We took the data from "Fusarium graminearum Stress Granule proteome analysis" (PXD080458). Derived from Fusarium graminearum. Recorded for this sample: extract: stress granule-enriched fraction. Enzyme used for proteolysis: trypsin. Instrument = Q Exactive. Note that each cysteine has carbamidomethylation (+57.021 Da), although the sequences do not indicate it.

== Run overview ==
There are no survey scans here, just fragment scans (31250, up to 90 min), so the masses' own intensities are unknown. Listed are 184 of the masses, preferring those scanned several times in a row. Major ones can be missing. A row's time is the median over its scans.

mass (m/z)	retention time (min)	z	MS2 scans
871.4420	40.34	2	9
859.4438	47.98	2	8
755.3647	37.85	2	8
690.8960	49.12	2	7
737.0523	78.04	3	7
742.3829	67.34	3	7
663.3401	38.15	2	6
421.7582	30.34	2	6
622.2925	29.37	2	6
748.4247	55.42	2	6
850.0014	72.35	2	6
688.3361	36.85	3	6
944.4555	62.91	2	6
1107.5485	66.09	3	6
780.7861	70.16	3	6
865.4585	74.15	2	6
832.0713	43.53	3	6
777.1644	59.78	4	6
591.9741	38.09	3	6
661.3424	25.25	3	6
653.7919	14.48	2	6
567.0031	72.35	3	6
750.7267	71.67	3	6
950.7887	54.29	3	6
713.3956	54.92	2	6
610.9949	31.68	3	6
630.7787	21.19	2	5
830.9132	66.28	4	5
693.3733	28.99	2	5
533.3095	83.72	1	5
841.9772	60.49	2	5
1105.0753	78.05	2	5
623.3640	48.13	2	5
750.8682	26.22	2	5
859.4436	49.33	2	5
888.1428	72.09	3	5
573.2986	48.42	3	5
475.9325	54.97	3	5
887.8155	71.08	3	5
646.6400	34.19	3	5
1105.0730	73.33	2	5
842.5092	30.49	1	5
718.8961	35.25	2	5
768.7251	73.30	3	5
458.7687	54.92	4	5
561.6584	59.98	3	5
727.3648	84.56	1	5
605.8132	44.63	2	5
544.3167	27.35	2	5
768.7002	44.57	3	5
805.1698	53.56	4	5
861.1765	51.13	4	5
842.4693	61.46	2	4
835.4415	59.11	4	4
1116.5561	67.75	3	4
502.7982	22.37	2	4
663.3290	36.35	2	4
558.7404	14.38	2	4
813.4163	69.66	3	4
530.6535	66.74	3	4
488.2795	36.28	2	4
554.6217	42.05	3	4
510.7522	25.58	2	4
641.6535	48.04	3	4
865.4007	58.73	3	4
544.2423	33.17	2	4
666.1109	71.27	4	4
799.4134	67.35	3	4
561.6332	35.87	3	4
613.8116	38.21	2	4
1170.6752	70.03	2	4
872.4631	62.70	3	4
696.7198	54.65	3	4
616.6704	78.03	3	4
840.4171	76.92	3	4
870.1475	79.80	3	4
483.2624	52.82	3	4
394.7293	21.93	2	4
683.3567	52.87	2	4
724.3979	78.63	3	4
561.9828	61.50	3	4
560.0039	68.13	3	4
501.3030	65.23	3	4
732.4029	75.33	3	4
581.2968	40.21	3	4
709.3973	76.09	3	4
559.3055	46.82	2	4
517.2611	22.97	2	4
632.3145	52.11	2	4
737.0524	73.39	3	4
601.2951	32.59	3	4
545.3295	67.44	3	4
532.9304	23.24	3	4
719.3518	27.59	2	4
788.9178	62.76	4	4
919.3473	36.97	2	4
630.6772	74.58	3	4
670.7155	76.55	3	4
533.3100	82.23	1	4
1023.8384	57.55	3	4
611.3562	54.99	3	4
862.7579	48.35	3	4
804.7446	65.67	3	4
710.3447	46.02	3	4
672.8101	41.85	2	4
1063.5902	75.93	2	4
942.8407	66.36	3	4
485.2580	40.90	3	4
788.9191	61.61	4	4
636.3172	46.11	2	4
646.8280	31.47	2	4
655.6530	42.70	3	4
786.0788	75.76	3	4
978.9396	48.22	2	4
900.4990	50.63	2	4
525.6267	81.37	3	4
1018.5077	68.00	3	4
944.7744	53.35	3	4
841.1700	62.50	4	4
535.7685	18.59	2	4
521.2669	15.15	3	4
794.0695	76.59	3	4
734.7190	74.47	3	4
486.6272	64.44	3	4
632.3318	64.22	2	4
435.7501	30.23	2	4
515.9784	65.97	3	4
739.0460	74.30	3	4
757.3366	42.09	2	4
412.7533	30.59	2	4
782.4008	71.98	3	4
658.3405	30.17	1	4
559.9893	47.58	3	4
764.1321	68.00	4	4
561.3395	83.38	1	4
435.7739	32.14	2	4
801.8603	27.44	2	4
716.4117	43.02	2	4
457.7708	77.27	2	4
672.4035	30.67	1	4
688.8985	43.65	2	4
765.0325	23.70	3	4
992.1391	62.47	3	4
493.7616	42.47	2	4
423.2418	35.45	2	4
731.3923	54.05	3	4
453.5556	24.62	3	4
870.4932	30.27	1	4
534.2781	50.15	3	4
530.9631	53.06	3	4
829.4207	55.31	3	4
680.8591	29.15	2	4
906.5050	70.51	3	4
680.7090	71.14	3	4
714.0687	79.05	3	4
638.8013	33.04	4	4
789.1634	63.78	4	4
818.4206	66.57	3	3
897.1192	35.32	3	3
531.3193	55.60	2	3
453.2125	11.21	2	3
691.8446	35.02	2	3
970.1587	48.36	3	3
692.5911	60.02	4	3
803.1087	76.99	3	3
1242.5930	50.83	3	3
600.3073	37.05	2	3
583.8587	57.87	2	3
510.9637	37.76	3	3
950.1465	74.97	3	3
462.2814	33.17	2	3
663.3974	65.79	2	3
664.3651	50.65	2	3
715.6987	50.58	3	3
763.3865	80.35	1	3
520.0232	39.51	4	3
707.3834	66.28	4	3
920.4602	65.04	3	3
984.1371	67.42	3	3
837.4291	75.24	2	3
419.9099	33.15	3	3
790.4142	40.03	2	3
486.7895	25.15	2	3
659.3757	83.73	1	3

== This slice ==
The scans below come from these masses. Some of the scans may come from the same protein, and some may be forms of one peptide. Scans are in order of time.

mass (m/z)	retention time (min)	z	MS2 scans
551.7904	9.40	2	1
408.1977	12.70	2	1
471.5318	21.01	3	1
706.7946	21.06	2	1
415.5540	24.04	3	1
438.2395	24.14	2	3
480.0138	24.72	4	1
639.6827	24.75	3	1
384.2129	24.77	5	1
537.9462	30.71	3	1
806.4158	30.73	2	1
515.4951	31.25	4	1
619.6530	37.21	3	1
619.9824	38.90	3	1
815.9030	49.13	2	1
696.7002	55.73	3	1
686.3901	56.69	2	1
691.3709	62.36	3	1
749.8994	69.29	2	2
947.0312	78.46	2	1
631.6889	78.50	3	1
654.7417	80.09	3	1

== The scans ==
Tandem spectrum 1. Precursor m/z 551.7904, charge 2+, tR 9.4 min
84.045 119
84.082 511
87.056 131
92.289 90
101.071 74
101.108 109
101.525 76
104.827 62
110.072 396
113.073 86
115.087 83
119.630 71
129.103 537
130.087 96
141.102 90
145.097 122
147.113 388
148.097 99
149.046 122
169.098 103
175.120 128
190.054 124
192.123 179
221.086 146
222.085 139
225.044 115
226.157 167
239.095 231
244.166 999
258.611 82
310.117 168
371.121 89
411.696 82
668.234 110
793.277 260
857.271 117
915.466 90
Top hit: none found

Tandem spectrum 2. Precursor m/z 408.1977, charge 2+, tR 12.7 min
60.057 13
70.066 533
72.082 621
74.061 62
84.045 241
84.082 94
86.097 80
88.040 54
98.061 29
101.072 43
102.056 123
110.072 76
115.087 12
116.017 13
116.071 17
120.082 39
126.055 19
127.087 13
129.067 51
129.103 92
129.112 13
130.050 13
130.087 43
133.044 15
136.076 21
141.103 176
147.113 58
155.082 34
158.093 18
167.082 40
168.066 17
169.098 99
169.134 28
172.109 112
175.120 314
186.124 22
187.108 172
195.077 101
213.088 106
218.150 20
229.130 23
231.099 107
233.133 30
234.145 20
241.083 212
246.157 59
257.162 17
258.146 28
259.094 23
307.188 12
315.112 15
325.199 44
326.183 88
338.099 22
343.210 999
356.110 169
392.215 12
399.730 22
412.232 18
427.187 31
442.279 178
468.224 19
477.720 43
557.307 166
Top hit: EEDVPAR
Assignment confidence: near certain, 99%
Explained peaks: 70.066 imm(P), 72.082 imm(V), 84.045 imm(E-H2O), 88.040 imm(D), 102.056 a1, 141.103 int PA-CO, 158.093 y1-NH3, 169.098 int PA, 175.120 y1, 229.130 y2-NH3, 231.099 a2, 241.083 b2-H2O, 246.157 y2, 259.094 b2, 325.199 y3-H2O, 326.183 y3-NH3, 343.210 y3, 356.110 b3-H2O, 442.279 y4, 557.307 y5

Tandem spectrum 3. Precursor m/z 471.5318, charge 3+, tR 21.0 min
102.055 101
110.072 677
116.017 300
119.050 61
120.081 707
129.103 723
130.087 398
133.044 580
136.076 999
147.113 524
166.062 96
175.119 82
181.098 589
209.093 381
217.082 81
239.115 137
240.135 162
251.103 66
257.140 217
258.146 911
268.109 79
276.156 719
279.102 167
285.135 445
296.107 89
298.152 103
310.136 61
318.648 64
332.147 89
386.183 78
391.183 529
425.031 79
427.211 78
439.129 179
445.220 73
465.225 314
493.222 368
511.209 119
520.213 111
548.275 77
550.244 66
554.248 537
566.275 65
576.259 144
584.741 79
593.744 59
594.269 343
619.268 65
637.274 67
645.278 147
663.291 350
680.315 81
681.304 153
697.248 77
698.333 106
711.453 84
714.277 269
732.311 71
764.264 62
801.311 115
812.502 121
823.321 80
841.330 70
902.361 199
Top hit: EPFHTSCYDEK
Assignment confidence: near certain, 99%
Explained peaks: 102.055 a1, 110.072 imm(H), 120.081 imm(F), 129.103 y1-H2O, 130.087 y1-NH3, 133.044 imm(C(cam)), 136.076 imm(Y), 147.113 y1, 209.093 b2-H2O, 239.115 int HT, 257.140 int FH-CO, 258.146 y2-H2O, 276.156 y2, 285.135 int FH, 386.183 int FHT, 391.183 y3, 439.129 int CYD, 493.222 b4-H2O, 511.209 y8-H2O^2, 520.213 y8^2, 554.248 y4, 584.741 y9-H2O^2, 593.744 y9^2, 594.269 b5-H2O, 681.304 b6-H2O, 697.248 y5-NH3, 714.277 y5, 801.311 y6, 841.330 b7-H2O, 902.361 y7

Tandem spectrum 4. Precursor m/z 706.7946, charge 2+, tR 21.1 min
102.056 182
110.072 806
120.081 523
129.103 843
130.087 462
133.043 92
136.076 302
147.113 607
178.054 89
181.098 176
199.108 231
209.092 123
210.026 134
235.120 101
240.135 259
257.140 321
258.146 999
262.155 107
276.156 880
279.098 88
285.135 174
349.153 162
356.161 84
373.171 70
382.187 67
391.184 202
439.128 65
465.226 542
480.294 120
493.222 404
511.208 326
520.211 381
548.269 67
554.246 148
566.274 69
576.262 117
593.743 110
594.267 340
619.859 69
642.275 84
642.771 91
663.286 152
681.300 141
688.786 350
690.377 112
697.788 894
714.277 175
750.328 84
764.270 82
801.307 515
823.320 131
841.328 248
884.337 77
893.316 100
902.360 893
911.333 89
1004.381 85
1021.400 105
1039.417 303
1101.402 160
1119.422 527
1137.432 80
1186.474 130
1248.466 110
The same neutral mass as scan 3, at another charge and at about the same time. Shared peaks include scan 3's y2, y3, y4, y5, y6, y7, y8^2 and y9^2.
Top hit: EPFHTSCYDEK
Assignment confidence: near certain, 99%
Explained peaks: 102.056 a1, 110.072 imm(H), 120.081 imm(F), 129.103 y1-H2O, 130.087 y1-NH3, 133.043 imm(C(cam)), 136.076 imm(Y), 147.113 y1, 199.108 a2, 209.092 b2-H2O, 257.140 int FH-CO, 258.146 y2-H2O, 276.156 y2, 279.098 int YD, 285.135 int FH, 356.161 b3-H2O, 373.171 y3-H2O, 382.187 int PFH, 391.184 y3, 439.128 int CYD, 493.222 b4-H2O, 511.208 y8-H2O^2, 520.211 y8^2, 554.246 y4, 593.743 y9^2, 594.267 b5-H2O, 642.275 y10^2, 642.771 y10^2 M+1, 681.300 b6-H2O, 697.788 p-H2O^2, 714.277 y5, 801.307 y6, 841.328 b7-H2O, 884.337 y7-H2O, 902.360 y7, 1021.400 y8-H2O, 1039.417 y8, 1119.422 b9-H2O, 1137.432 b9, 1186.474 y9, 1248.466 b10-H2O

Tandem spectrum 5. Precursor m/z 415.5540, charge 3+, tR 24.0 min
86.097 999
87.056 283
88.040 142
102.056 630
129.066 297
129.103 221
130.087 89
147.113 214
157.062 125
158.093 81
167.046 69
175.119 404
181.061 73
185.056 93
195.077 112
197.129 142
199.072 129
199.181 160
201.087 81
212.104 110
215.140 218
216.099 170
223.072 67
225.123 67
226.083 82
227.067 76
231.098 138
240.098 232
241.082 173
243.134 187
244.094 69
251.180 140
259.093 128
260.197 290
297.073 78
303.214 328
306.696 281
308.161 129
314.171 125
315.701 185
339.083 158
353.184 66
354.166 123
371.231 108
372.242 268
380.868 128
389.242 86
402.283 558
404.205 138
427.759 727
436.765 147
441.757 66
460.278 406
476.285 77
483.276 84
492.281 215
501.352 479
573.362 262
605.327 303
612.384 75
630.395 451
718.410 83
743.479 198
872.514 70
Top hit: NEEELEVVKR
Assignment confidence: near certain, 99%
Explained peaks: 86.097 imm(L/I), 87.056 a1, 102.056 imm(E), 158.093 y1-NH3, 175.119 y1, 215.140 int EL-CO, 216.099 a2, 225.123 int EL-H2O, 226.083 b2-H2O, 227.067 b2-NH3, 231.098 int EE-CO, 241.082 int EE-H2O, 243.134 int EL, 244.094 b2, 251.180 y4^2, 259.093 int EE, 303.214 y2, 306.696 y5-H2O^2, 315.701 y5^2, 372.242 y6^2, 402.283 y3, 427.759 y7-H2O^2, 436.765 y7^2, 492.281 y8-H2O^2, 501.352 y4, 612.384 y5-H2O, 630.395 y5, 743.479 y6, 872.514 y7

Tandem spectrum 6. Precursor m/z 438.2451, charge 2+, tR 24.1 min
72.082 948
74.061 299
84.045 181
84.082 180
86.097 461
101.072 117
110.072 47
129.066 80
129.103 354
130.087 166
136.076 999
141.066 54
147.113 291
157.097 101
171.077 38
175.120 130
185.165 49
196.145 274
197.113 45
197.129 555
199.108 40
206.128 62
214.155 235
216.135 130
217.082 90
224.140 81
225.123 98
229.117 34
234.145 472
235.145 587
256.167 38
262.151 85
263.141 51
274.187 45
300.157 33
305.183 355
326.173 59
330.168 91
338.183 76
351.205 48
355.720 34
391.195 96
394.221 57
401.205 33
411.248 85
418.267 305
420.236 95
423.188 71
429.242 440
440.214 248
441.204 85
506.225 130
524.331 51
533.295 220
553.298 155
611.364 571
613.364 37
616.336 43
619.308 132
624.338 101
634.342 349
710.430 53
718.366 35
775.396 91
Top hit: QLTDLASK
Assignment confidence: near certain, 99%
Explained peaks: 74.061 imm(T), 84.045 imm(Q-NH3), 84.082 imm(K-NH3), 86.097 imm(L/I), 101.072 a1, 129.103 y1-H2O, 130.087 y1-NH3, 147.113 y1, 214.155 a2, 216.135 y2-H2O, 224.140 b2-H2O, 225.123 b2-NH3, 234.145 y2, 300.157 int DLA, 305.183 y3, 326.173 b3-NH3, 330.168 int LTD, 401.205 int TDLA, 418.267 y4, 429.242 p-H2O^2, 440.214 b4-H2O, 441.204 b4-NH3, 533.295 y5, 553.298 b5-H2O, 616.336 y6-H2O, 624.338 b6-H2O, 634.342 y6
Likely co-fragmented peptide: YVSLHVR (2+, m/z 437.25): 175.120 y1, 263.141 b2, 274.187 y2, 411.248 y3, 524.331 y4, 611.364 y5, 710.430 y6

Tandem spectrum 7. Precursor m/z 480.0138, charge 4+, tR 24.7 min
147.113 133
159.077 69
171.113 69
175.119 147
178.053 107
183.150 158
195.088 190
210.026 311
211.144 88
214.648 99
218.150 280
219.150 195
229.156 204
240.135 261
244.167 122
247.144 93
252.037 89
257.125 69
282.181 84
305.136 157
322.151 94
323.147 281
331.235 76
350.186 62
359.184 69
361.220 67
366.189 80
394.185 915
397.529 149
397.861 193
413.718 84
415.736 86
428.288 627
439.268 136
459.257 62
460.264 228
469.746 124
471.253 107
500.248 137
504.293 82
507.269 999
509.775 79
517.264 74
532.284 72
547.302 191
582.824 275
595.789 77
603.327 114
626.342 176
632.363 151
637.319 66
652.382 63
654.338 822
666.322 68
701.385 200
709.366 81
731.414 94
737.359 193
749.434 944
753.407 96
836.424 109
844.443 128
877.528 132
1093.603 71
Top hit: HGQALFVASEKPSHPIAK
Assignment confidence: near certain, 99%
Explained peaks: 147.113 y1, 159.077 int AS, 171.113 int VA, 183.150 int PI-CO, 195.088 b2, 211.144 int PI, 214.648 y4^2, 218.150 y2, 219.150 int FV-CO, 247.144 int FV, 257.125 int GQA, 282.181 int PIA, 305.136 b3-H2O, 322.151 int PSH, 323.147 b3, 331.235 y3, 366.189 a4, 394.185 b4, 428.288 y4, 439.268 y8^2, 507.269 b5, 547.302 y10^2, 582.824 y11^2, 603.327 int PSHPIA, 626.342 a6, 632.363 y12^2, 652.382 y6, 654.338 b6, 749.434 y7, 753.407 b7, 877.528 y8, 1093.603 y10

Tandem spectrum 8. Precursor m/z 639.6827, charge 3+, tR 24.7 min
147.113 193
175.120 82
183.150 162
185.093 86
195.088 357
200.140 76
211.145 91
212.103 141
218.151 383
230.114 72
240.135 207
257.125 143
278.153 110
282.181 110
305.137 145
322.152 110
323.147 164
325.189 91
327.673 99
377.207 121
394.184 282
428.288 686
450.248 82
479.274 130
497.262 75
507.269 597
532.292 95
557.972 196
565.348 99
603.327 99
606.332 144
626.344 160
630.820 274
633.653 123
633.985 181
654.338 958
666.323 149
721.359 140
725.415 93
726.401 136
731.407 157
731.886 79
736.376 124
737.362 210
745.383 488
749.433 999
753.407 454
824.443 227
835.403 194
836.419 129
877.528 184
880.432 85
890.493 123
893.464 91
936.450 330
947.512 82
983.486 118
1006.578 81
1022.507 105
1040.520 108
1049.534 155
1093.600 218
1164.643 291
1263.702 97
The same neutral mass as scan 7, at another charge and at about the same time. The peaks in common include that scan's b6, b7, y1, y2, y4, y7, y8 and y10.
Top hit: HGQALFVASEKPSHPIAK
Assignment confidence: near certain, 99%
Explained peaks: 147.113 y1, 183.150 int PI-CO, 185.093 int PS, 195.088 b2, 200.140 y2-H2O, 211.145 int PI, 218.151 y2, 257.125 int GQA, 282.181 int PIA, 305.137 b3-H2O, 322.152 int PSH, 323.147 b3, 327.673 b6^2, 377.207 b7^2, 394.184 b4, 428.288 y4, 450.248 int KPSH, 479.274 a5, 507.269 b5, 532.292 int PSHPI, 565.348 y5, 603.327 int PSHPIA, 626.344 a6, 654.338 b6, 725.415 a7, 736.376 b7-NH3, 745.383 b14^2, 749.433 y7, 753.407 b7, 824.443 b8, 877.528 y8, 890.493 y17^2, 893.464 b9-H2O, 1006.578 y9, 1022.507 b10-H2O, 1040.520 b10, 1093.600 y10, 1164.643 y11, 1263.702 y12

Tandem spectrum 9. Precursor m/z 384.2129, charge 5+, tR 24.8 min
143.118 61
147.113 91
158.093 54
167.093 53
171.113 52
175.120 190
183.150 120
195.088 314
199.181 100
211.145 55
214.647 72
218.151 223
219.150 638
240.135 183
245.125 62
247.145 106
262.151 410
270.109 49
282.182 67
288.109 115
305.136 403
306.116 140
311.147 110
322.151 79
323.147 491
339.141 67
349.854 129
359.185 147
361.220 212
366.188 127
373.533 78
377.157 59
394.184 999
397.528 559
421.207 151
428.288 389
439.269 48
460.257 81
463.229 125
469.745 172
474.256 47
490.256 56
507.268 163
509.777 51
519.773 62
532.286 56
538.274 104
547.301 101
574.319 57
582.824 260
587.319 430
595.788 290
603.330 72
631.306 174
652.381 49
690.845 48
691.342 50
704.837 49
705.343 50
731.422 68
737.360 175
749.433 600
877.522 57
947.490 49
Same neutral mass as scan 8, at another charge and at about the same time. Shared peaks include that scan's b3, b4, b5, y1, y2, y4, y7 and y8.
Top hit: HGQALFVASEKPSHPIAK
Assignment confidence: near certain, 99%
Explained peaks: 143.118 int VA-CO, 147.113 y1, 167.093 a2, 171.113 int VA, 183.150 int PI-CO, 195.088 b2, 211.145 int PI, 214.647 y4^2, 218.151 y2, 219.150 int FV-CO, 247.145 int FV, 282.182 int PIA, 305.136 b3-H2O, 322.151 int PSH, 323.147 b3, 366.188 a4, 377.157 b4-NH3, 394.184 b4, 428.288 y4, 439.269 y8^2, 460.257 int QALF, 507.268 b5, 532.286 int PSHPI, 547.301 y10^2, 582.824 y11^2, 603.330 int PSHPIA, 652.381 y6, 731.422 y7-H2O, 749.433 y7, 877.522 y8

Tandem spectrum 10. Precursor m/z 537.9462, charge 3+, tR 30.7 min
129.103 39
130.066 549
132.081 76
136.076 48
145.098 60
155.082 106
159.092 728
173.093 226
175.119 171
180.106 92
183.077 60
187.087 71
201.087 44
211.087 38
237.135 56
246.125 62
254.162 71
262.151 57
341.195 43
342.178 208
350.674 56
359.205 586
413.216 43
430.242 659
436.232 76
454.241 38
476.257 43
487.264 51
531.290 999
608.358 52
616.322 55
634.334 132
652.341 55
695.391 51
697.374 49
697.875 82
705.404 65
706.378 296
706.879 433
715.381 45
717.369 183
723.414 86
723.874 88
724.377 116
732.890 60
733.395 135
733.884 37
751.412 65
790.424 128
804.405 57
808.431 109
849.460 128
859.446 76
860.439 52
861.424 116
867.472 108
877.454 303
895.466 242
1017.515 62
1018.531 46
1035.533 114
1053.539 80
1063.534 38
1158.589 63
Top hit: EAPRPTVGSWTAPSR
Assignment confidence: near certain, 99%
Explained peaks: 159.092 imm(W), 173.093 a2, 175.119 y1, 180.106 y3^2, 183.077 b2-H2O, 201.087 b2, 254.162 int PR, 262.151 y2, 341.195 y3-H2O, 342.178 y3-NH3, 350.674 y6-NH3^2, 359.205 y3, 413.216 y4-NH3, 430.242 y4, 436.232 b4-H2O, 454.241 b4, 531.290 y5, 634.334 b6-H2O, 652.341 b6, 697.374 y13-H2O^2, 697.875 y13-H2O^2 M+1, 706.378 y13^2, 706.879 y13^2 M+1, 717.369 y6, 723.414 a7, 732.890 y14-H2O^2, 733.395 b7-H2O, 751.412 b7, 790.424 b8-H2O, 804.405 y7, 808.431 b8, 861.424 y8, 867.472 a9, 877.454 b9-H2O, 895.466 b9, 1063.534 b10-H2O, 1158.589 y11

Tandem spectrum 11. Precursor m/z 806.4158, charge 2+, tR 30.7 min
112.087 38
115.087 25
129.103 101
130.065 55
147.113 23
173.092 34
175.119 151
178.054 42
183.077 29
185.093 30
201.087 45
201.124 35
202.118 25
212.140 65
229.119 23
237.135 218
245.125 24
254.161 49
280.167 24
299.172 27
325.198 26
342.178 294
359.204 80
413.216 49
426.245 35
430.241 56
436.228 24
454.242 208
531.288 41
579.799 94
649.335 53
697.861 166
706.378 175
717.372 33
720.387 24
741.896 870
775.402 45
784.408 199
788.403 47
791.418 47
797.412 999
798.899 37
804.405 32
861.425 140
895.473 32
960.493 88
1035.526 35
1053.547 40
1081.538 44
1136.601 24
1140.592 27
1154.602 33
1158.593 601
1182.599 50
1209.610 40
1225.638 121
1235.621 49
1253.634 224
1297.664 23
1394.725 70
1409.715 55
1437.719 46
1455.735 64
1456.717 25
Same neutral mass as scan 10, in a different charge state and at about the same time. Shared peaks include scan 10's y3, y4, y5, y6, y7, y8, y11 and y13^2.
Top hit: EAPRPTVGSWTAPSR
Assignment confidence: near certain, 99%
Explained peaks: 112.087 imm(R-NH3), 173.092 a2, 175.119 y1, 183.077 b2-H2O, 185.093 int PS, 201.087 b2, 201.124 int TV, 245.125 y2-NH3, 254.161 int PR, 325.198 int APR, 342.178 y3-NH3, 359.204 y3, 413.216 y4-NH3, 426.245 a4, 430.241 y4, 436.228 b4-H2O, 454.242 b4, 531.288 y5, 579.799 y11^2, 649.335 y12-NH3^2, 697.861 y13-NH3^2, 706.378 y13^2, 717.372 y6, 741.896 y14^2, 797.412 p-H2O^2, 804.405 y7, 861.425 y8, 895.473 b9, 960.493 y9, 1053.547 a10, 1081.538 b10, 1140.592 y11-H2O, 1154.602 a11, 1158.593 y11, 1182.599 b11, 1225.638 a12, 1235.621 b12-H2O, 1253.634 b12, 1297.664 y12-NH3, 1394.725 y13-NH3, 1409.715 a14, 1437.719 b14

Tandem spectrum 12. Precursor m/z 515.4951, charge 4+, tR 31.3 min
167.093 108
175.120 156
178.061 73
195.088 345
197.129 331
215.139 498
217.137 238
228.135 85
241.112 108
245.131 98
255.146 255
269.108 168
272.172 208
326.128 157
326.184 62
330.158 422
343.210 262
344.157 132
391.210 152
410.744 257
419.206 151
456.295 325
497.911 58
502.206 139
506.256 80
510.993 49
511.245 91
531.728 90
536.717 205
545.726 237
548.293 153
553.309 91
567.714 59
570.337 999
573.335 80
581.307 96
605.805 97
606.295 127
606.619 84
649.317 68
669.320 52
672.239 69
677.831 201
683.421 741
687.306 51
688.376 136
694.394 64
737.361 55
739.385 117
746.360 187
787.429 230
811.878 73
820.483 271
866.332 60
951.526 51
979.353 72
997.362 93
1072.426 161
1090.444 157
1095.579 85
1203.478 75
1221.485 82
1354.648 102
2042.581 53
Top hit: EIGHMHGSDGSMHLNLAPR
Assignment confidence: near certain, 99%
Explained peaks: 167.093 int GH-CO, 175.120 y1, 195.088 int GH, 215.139 a2, 228.135 int LN, 241.112 int HM-CO, 255.146 y2-NH3, 269.108 int HM, 272.172 y2, 326.128 int GHM, 326.184 y3-NH3, 343.210 y3, 344.157 b6-H2O^2, 410.744 y7^2, 419.206 b4-H2O, 456.295 y4, 497.911 y14^3, 502.206 b10-H2O^2, 510.993 p-H2O^4, 511.245 p-NH3^4, 545.726 b11-H2O^2, 548.293 y10^2, 553.309 y5-NH3, 570.337 y5, 605.805 y11^2, 649.317 y12^2, 669.320 y13-NH3^2, 677.831 y13^2, 683.421 y6, 687.306 b6-H2O, 737.361 y14-H2O^2, 746.360 y14^2, 811.878 y15^2, 820.483 y7, 951.526 y8, 1090.444 b11-H2O, 1095.579 y10, 1221.485 b12-H2O, 1354.648 y13

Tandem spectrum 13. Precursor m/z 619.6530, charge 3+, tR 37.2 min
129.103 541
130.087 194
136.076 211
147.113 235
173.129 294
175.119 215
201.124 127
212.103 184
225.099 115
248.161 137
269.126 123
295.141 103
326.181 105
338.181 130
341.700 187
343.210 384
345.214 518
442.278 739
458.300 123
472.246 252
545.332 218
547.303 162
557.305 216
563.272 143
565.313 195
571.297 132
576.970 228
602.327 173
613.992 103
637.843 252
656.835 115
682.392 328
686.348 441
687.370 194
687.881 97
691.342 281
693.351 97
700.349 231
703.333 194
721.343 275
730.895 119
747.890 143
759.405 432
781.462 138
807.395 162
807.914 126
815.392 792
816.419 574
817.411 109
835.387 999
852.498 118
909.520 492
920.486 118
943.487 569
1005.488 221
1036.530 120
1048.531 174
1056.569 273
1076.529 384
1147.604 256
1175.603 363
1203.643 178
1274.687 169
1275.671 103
Compared with scan 2, the neutral mass is about 1041.56 Da heavier. The peaks in common include that scan's y1, y3, y4 and y5.
Top hit: AGPNGSVAFLKEEDVPAR
Assignment confidence: near certain, 99%
Explained peaks: 175.119 y1, 269.126 int GPN, 326.181 y3-NH3, 343.210 y3, 442.278 y4, 472.246 y8^2, 557.305 y5, 576.970 y16^3, 602.327 y10^2, 637.843 y11^2, 686.348 y6, 687.370 y12^2, 730.895 y13^2, 759.405 y14^2, 807.914 y15-NH3^2, 815.392 y7, 816.419 y15^2, 943.487 y8, 1056.569 y9, 1203.643 y10, 1274.687 y11

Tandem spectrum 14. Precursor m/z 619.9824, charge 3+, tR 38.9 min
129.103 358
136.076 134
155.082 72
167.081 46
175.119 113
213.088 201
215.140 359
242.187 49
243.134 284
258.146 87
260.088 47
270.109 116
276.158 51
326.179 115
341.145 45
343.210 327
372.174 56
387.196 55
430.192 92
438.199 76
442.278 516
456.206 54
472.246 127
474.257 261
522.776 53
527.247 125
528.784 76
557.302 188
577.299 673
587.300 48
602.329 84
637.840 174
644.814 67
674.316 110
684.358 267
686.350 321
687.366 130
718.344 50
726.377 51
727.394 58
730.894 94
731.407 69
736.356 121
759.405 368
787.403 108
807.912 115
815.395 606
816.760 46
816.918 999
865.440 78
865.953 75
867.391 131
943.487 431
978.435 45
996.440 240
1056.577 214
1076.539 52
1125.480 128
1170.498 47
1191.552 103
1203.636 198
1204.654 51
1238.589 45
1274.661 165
Against scan 13, this peptide measures about 0.99 Da heavier. Shared peaks include scan 13's y9, y10, y10^2, y11, y11^2, y12^2, y13^2 and y14^2. Shifted by that mass, divided by the ion's charge: that scan's y15^2 to 816.918, y16^3 to 577.299.
Top hit: AGPN[Deamidated]GSVAFLKEEDVPAR
Assignment confidence: near certain, 99%
Explained peaks: 155.082 int GP, 175.119 y1, 213.088 int PN[Deamidated], 242.187 int LK, 258.146 int KE, 260.088 int N[Deamidated]GS, 270.109 int GPN[Deamidated], 326.179 y3-NH3, 341.145 b4, 343.210 y3, 442.278 y4, 472.246 y8^2, 527.247 int PN[Deamidated]GSVA, 528.784 y9^2, 557.302 y5, 577.299 y16^3, 602.329 y10^2, 637.840 y11^2, 686.350 y6, 687.366 y12^2, 730.894 y13^2, 759.405 y14^2, 807.912 y15-H2O^2, 815.395 y7, 816.918 y15^2, 865.440 y16^2, 943.487 y8, 1056.577 y9, 1203.636 y10, 1274.661 y11

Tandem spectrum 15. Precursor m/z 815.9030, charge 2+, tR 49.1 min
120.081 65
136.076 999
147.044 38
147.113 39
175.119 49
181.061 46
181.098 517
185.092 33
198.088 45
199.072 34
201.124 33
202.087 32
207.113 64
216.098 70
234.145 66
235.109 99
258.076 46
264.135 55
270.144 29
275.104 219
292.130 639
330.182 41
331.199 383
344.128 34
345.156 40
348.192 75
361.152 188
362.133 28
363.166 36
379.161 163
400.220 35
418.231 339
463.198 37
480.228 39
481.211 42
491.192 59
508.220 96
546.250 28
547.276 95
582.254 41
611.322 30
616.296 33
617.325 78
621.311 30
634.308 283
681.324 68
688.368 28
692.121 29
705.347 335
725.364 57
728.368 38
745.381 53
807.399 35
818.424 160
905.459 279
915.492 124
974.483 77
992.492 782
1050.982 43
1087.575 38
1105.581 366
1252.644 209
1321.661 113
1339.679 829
Top hit: YQSFLSSLASESPSK
Assignment confidence: near certain, 99%
Explained peaks: 120.081 imm(F), 136.076 imm(Y), 147.113 y1, 185.092 int SP, 198.088 int QS-H2O, 201.124 int LS, 207.113 int SF-CO, 216.098 int QS, 234.145 y2, 235.109 int SF, 264.135 a2, 275.104 b2-NH3, 292.130 b2, 330.182 int SFL-H2O, 331.199 y3, 345.156 int QSF-H2O, 348.192 int SFL, 361.152 b3-H2O, 362.133 b3-NH3, 363.166 int QSF, 379.161 b3, 400.220 y4-H2O, 418.231 y4, 508.220 b4-H2O, 547.276 y5, 616.296 y6-H2O, 621.311 b5-H2O, 634.308 y6, 705.347 y7, 725.364 y14-H2O^2, 807.399 p-NH3^2, 818.424 y8, 905.459 y9, 974.483 y10-H2O, 992.492 y10, 1087.575 y11-H2O, 1105.581 y11, 1252.644 y12, 1321.661 y13-H2O, 1339.679 y13
Likely co-fragmented peptide: EDHTVVMSCEDDLGIQDVIDR (3+, m/z 816.03): 175.119 y1, 582.254 b5, 617.325 y5, 681.324 b6, 745.381 y6, 915.492 y8

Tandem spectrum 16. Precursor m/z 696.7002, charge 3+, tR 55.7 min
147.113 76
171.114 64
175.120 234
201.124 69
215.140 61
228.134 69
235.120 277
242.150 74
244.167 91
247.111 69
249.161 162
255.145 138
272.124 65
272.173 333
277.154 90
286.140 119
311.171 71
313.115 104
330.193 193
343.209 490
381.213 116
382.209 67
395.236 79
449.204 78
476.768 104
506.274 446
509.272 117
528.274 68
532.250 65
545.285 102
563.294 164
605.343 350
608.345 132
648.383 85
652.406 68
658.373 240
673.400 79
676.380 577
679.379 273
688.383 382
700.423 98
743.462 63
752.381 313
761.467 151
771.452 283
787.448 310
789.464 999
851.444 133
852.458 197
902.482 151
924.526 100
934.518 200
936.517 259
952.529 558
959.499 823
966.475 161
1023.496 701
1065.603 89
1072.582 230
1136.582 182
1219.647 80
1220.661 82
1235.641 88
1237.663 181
Top hit: HPLGGTILYLGDVM[Oxidation]VYAPR
Assignment confidence: near certain, 99%
Explained peaks: 171.114 int LG, 175.120 y1, 215.140 int TI, 228.134 int LGG, 235.120 b2, 247.111 int VM[Oxidation], 249.161 int LY-CO, 255.145 y2-NH3, 272.124 int GDV, 272.173 y2, 277.154 int LY, 286.140 int LGD, 330.193 b3-H2O, 343.209 y3, 395.236 b8^2, 449.204 int YLGD, 476.768 b9^2, 506.274 y4, 545.285 b6-H2O, 563.294 b6, 605.343 y5, 648.383 a7, 658.373 b7-H2O, 676.380 b7, 688.383 y6-CH4SO, 752.381 y6, 761.467 a8, 771.452 b8-H2O, 787.448 y7-CH4SO, 789.464 b8, 851.444 y7, 902.482 y8-CH4SO, 934.518 b9-H2O, 952.529 b9, 959.499 y9-CH4SO, 966.475 y8, 1023.496 y9, 1065.603 b10, 1072.582 y10-CH4SO, 1136.582 y10, 1219.647 b12-H2O, 1235.641 y11-CH4SO, 1237.663 b12

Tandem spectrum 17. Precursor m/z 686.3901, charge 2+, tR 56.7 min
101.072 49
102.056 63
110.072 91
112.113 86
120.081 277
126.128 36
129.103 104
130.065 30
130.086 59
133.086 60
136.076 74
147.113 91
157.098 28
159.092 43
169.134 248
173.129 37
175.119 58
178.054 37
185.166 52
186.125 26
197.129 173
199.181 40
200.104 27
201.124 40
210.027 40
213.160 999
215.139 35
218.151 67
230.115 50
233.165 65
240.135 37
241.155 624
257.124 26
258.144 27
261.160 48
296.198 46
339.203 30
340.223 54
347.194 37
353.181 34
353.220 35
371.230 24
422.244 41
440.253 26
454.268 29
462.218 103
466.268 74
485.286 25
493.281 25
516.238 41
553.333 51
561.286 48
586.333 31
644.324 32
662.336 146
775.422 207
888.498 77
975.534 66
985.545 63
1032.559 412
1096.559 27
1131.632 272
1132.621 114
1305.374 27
Top hit: not identified

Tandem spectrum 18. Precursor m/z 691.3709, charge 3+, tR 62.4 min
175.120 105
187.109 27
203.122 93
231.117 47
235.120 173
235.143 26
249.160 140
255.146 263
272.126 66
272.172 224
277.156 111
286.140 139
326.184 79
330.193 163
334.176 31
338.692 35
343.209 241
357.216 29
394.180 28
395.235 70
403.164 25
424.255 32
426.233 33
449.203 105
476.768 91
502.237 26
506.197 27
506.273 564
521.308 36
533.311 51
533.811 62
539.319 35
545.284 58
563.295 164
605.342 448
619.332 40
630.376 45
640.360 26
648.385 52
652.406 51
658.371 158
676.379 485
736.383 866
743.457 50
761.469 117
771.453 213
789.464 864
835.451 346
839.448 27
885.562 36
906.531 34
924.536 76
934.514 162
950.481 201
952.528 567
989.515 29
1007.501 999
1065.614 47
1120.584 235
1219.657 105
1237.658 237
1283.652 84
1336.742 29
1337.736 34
Against scan 16, the neutral mass is about 15.99 Da lighter. The peaks in common include that scan's b9^2, b10, b12, y1, y2, y3, y4 and y5. Shifted by that mass: scan 16's y6 to 736.383, y7 to 835.451, y8 to 950.481, y9 to 1007.501, y10 to 1120.584.
Top hit: HPLGGTILYLGDVMVYAPR
Assignment confidence: near certain, 99%
Explained peaks: 175.120 y1, 203.122 int VM-CO, 231.117 int VM, 235.120 b2, 249.160 int LY-CO, 255.146 y2-NH3, 272.126 int GDV, 272.172 y2, 277.156 int LY, 286.140 int LGD, 326.184 y3-NH3, 330.193 b3-H2O, 334.176 int YLG, 338.692 b7^2, 343.209 y3, 394.180 int MVY, 395.235 b8^2, 403.164 int GDVM, 426.233 int PLGGT, 449.203 int YLGD, 476.768 b9^2, 506.273 y4, 533.311 b10^2, 533.811 b10^2 M+1, 539.319 int PLGGTI, 545.284 b6-H2O, 563.295 b6, 605.342 y5, 619.332 b12^2, 648.385 a7, 658.371 b7-H2O, 676.379 b7, 736.383 y6, 761.469 a8, 771.453 b8-H2O, 789.464 b8, 835.451 y7, 924.536 a9, 934.514 b9-H2O, 950.481 y8, 952.528 b9, 1007.501 y9, 1065.614 b10, 1120.584 y10, 1219.657 b12-H2O, 1237.658 b12, 1283.652 y11

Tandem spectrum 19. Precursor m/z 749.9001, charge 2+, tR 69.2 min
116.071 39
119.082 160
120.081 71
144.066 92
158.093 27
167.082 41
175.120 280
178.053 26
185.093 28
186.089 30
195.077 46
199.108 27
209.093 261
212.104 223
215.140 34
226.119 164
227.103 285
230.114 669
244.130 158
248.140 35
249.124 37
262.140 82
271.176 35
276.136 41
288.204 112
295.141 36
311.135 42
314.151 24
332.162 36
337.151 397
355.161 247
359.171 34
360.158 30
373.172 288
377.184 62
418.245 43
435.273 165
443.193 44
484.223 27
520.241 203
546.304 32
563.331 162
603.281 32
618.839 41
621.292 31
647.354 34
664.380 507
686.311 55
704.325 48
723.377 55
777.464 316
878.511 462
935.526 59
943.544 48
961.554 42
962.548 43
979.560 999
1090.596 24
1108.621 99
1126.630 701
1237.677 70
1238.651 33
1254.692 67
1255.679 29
Top hit: [Acetyl]-TTQFTTLTQFLR
Assignment confidence: near certain, 99%
Explained peaks: 116.071 a1, 120.081 imm(F), 144.066 b1, 158.093 y1-NH3, 175.120 y1, 212.104 int TQ-H2O, 215.140 int TL, 227.103 b2-H2O, 230.114 int TQ, 248.140 int QF-CO, 249.124 int FT, 271.176 y2-NH3, 276.136 int QF, 288.204 y2, 355.161 b3-H2O, 359.171 int TQF-H2O, 373.172 b3, 377.184 int TQF, 418.245 y3-NH3, 435.273 y3, 520.241 b4, 546.304 y4-NH3, 563.331 y4, 603.281 b5-H2O, 618.839 y10-H2O^2, 621.292 b5, 647.354 y5-NH3, 664.380 y5, 704.325 b6-H2O, 777.464 y6, 878.511 y7, 961.554 y8-H2O, 979.560 y8, 1108.621 y9-H2O, 1126.630 y9, 1254.692 y10

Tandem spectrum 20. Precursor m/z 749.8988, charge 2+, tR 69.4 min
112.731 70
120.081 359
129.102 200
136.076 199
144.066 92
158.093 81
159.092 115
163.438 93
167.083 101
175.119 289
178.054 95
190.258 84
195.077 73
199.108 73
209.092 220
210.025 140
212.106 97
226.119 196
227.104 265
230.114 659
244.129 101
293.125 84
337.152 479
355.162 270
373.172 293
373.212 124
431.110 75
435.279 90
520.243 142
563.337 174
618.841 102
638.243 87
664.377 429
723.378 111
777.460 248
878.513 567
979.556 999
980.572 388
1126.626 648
The same precursor as scan 19 and at about the same time. Recurring here: that scan's y1, y3, y4, y5, y6, y7, y8 and y9.
Top hit: [Acetyl]-TTQFTTLTQFLR
Assignment confidence: near certain, 99%
Explained peaks: 120.081 imm(F), 144.066 b1, 158.093 y1-NH3, 175.119 y1, 212.106 int TQ-H2O, 227.104 b2-H2O, 230.114 int TQ, 355.162 b3-H2O, 373.172 b3, 435.279 y3, 520.243 b4, 563.337 y4, 618.841 y10-H2O^2, 664.377 y5, 777.460 y6, 878.513 y7, 979.556 y8, 1126.626 y9

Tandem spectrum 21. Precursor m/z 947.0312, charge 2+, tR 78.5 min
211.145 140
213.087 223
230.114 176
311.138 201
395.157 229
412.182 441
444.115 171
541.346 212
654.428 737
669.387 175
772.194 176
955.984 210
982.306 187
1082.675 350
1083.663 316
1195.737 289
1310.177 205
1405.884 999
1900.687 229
Top hit: SGPDMPLLTLVDLPGLVR
Assignment confidence: very likely, 90%
Explained peaks: 211.145 int PL, 213.087 int PD, 541.346 y5, 654.428 y6, 1082.675 y10, 1195.737 y11, 1405.884 y13

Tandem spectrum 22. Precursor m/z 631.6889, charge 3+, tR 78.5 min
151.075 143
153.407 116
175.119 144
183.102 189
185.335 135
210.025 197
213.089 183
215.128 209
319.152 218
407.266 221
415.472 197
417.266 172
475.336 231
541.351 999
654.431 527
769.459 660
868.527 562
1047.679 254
Top hit: SGPDMPLLTLVDLPGLVR
Assignment confidence: very likely, 90%
Explained peaks: 175.119 y1, 213.089 int PD, 541.351 y5, 654.431 y6, 769.459 y7, 868.527 y8

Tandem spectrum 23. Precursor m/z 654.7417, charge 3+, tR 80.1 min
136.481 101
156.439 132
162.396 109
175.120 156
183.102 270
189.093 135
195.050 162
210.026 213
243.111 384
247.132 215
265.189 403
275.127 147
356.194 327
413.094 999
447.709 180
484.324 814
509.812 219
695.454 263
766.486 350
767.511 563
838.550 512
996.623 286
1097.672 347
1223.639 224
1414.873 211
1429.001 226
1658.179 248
Top hit: NQLILIAVTSAALGIPVLR
Assignment confidence: near certain, 99%
Explained peaks: 175.120 y1, 243.111 b2, 356.194 b3, 484.324 y4, 695.454 b6, 766.486 b7, 767.511 y7, 838.550 y8, 996.623 y10, 1097.672 y11

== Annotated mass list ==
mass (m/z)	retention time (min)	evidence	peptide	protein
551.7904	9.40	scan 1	not assigned	-
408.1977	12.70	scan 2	EEDVPAR	Luciferase domain-containing protein (A0A4U9F4N8)
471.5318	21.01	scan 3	EPFHTSCYDEK	Luciferase domain-containing protein (A0A4U9F4N8)
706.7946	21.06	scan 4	EPFHTSCYDEK	Luciferase domain-containing protein (A0A4U9F4N8)
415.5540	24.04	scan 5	NEEELEVVKR	Luciferase domain-containing protein (A0A4U9F4N8)
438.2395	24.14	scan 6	QLTDLASK	Luciferase domain-containing protein (A0A4U9F4N8)
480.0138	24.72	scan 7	HGQALFVASEKPSHPIAK	Luciferase domain-containing protein (A0A4U9F4N8)
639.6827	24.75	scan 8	HGQALFVASEKPSHPIAK	Luciferase domain-containing protein (A0A4U9F4N8)
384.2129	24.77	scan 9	HGQALFVASEKPSHPIAK	Luciferase domain-containing protein (A0A4U9F4N8)
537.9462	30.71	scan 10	EAPRPTVGSWTAPSR	Luciferase domain-containing protein (A0A4U9F4N8)
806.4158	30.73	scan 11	EAPRPTVGSWTAPSR	Luciferase domain-containing protein (A0A4U9F4N8)
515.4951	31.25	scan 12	EIGHMHGSDGSMHLNLAPR	Luciferase domain-containing protein (A0A4U9F4N8)
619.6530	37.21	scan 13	AGPNGSVAFLKEEDVPAR	Luciferase domain-containing protein (A0A4U9F4N8)
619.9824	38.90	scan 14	AGPN[Deamidated]GSVAFLKEEDVPAR	Luciferase domain-containing protein (A0A4U9F4N8)
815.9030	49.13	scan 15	YQSFLSSLASESPSK	Luciferase domain-containing protein (A0A4U9F4N8)
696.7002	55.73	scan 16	HPLGGTILYLGDVM[Oxidation]VYAPR	Luciferase domain-containing protein (A0A4U9F4N8)
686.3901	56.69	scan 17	not assigned	-
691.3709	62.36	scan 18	HPLGGTILYLGDVMVYAPR	Luciferase domain-containing protein (A0A4U9F4N8)
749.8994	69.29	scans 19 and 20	[Acetyl]-TTQFTTLTQFLR	Luciferase domain-containing protein (A0A4U9F4N8)
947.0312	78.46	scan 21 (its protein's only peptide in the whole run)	SGPDMPLLTLVDLPGLVR	Interferon-induced GTP-binding protein Mx (A0A4U9EYJ5) (rests on one peptide)
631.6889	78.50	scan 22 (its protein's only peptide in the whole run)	SGPDMPLLTLVDLPGLVR	Interferon-induced GTP-binding protein Mx (A0A4U9EYJ5) (rests on one peptide)
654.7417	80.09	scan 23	NQLILIAVTSAALGIPVLR	Luciferase domain-containing protein (A0A4U9F4N8)

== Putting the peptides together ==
- Scans 2, 3, 4, 5, 6, 7, 8, 9, 10, 11, 12, 13, 14, 15, 16, 18, 19, 20 and 23: 12 peptides of Luciferase domain-containing protein (FUG_LOCUS421397, A0A4U9F4N8, Gibberella zeae). These scans cover residues 2-13, 19-37, 73-83, 88-128, 134-148, 159-176, 181-199 and 213-241 of its 255 residues.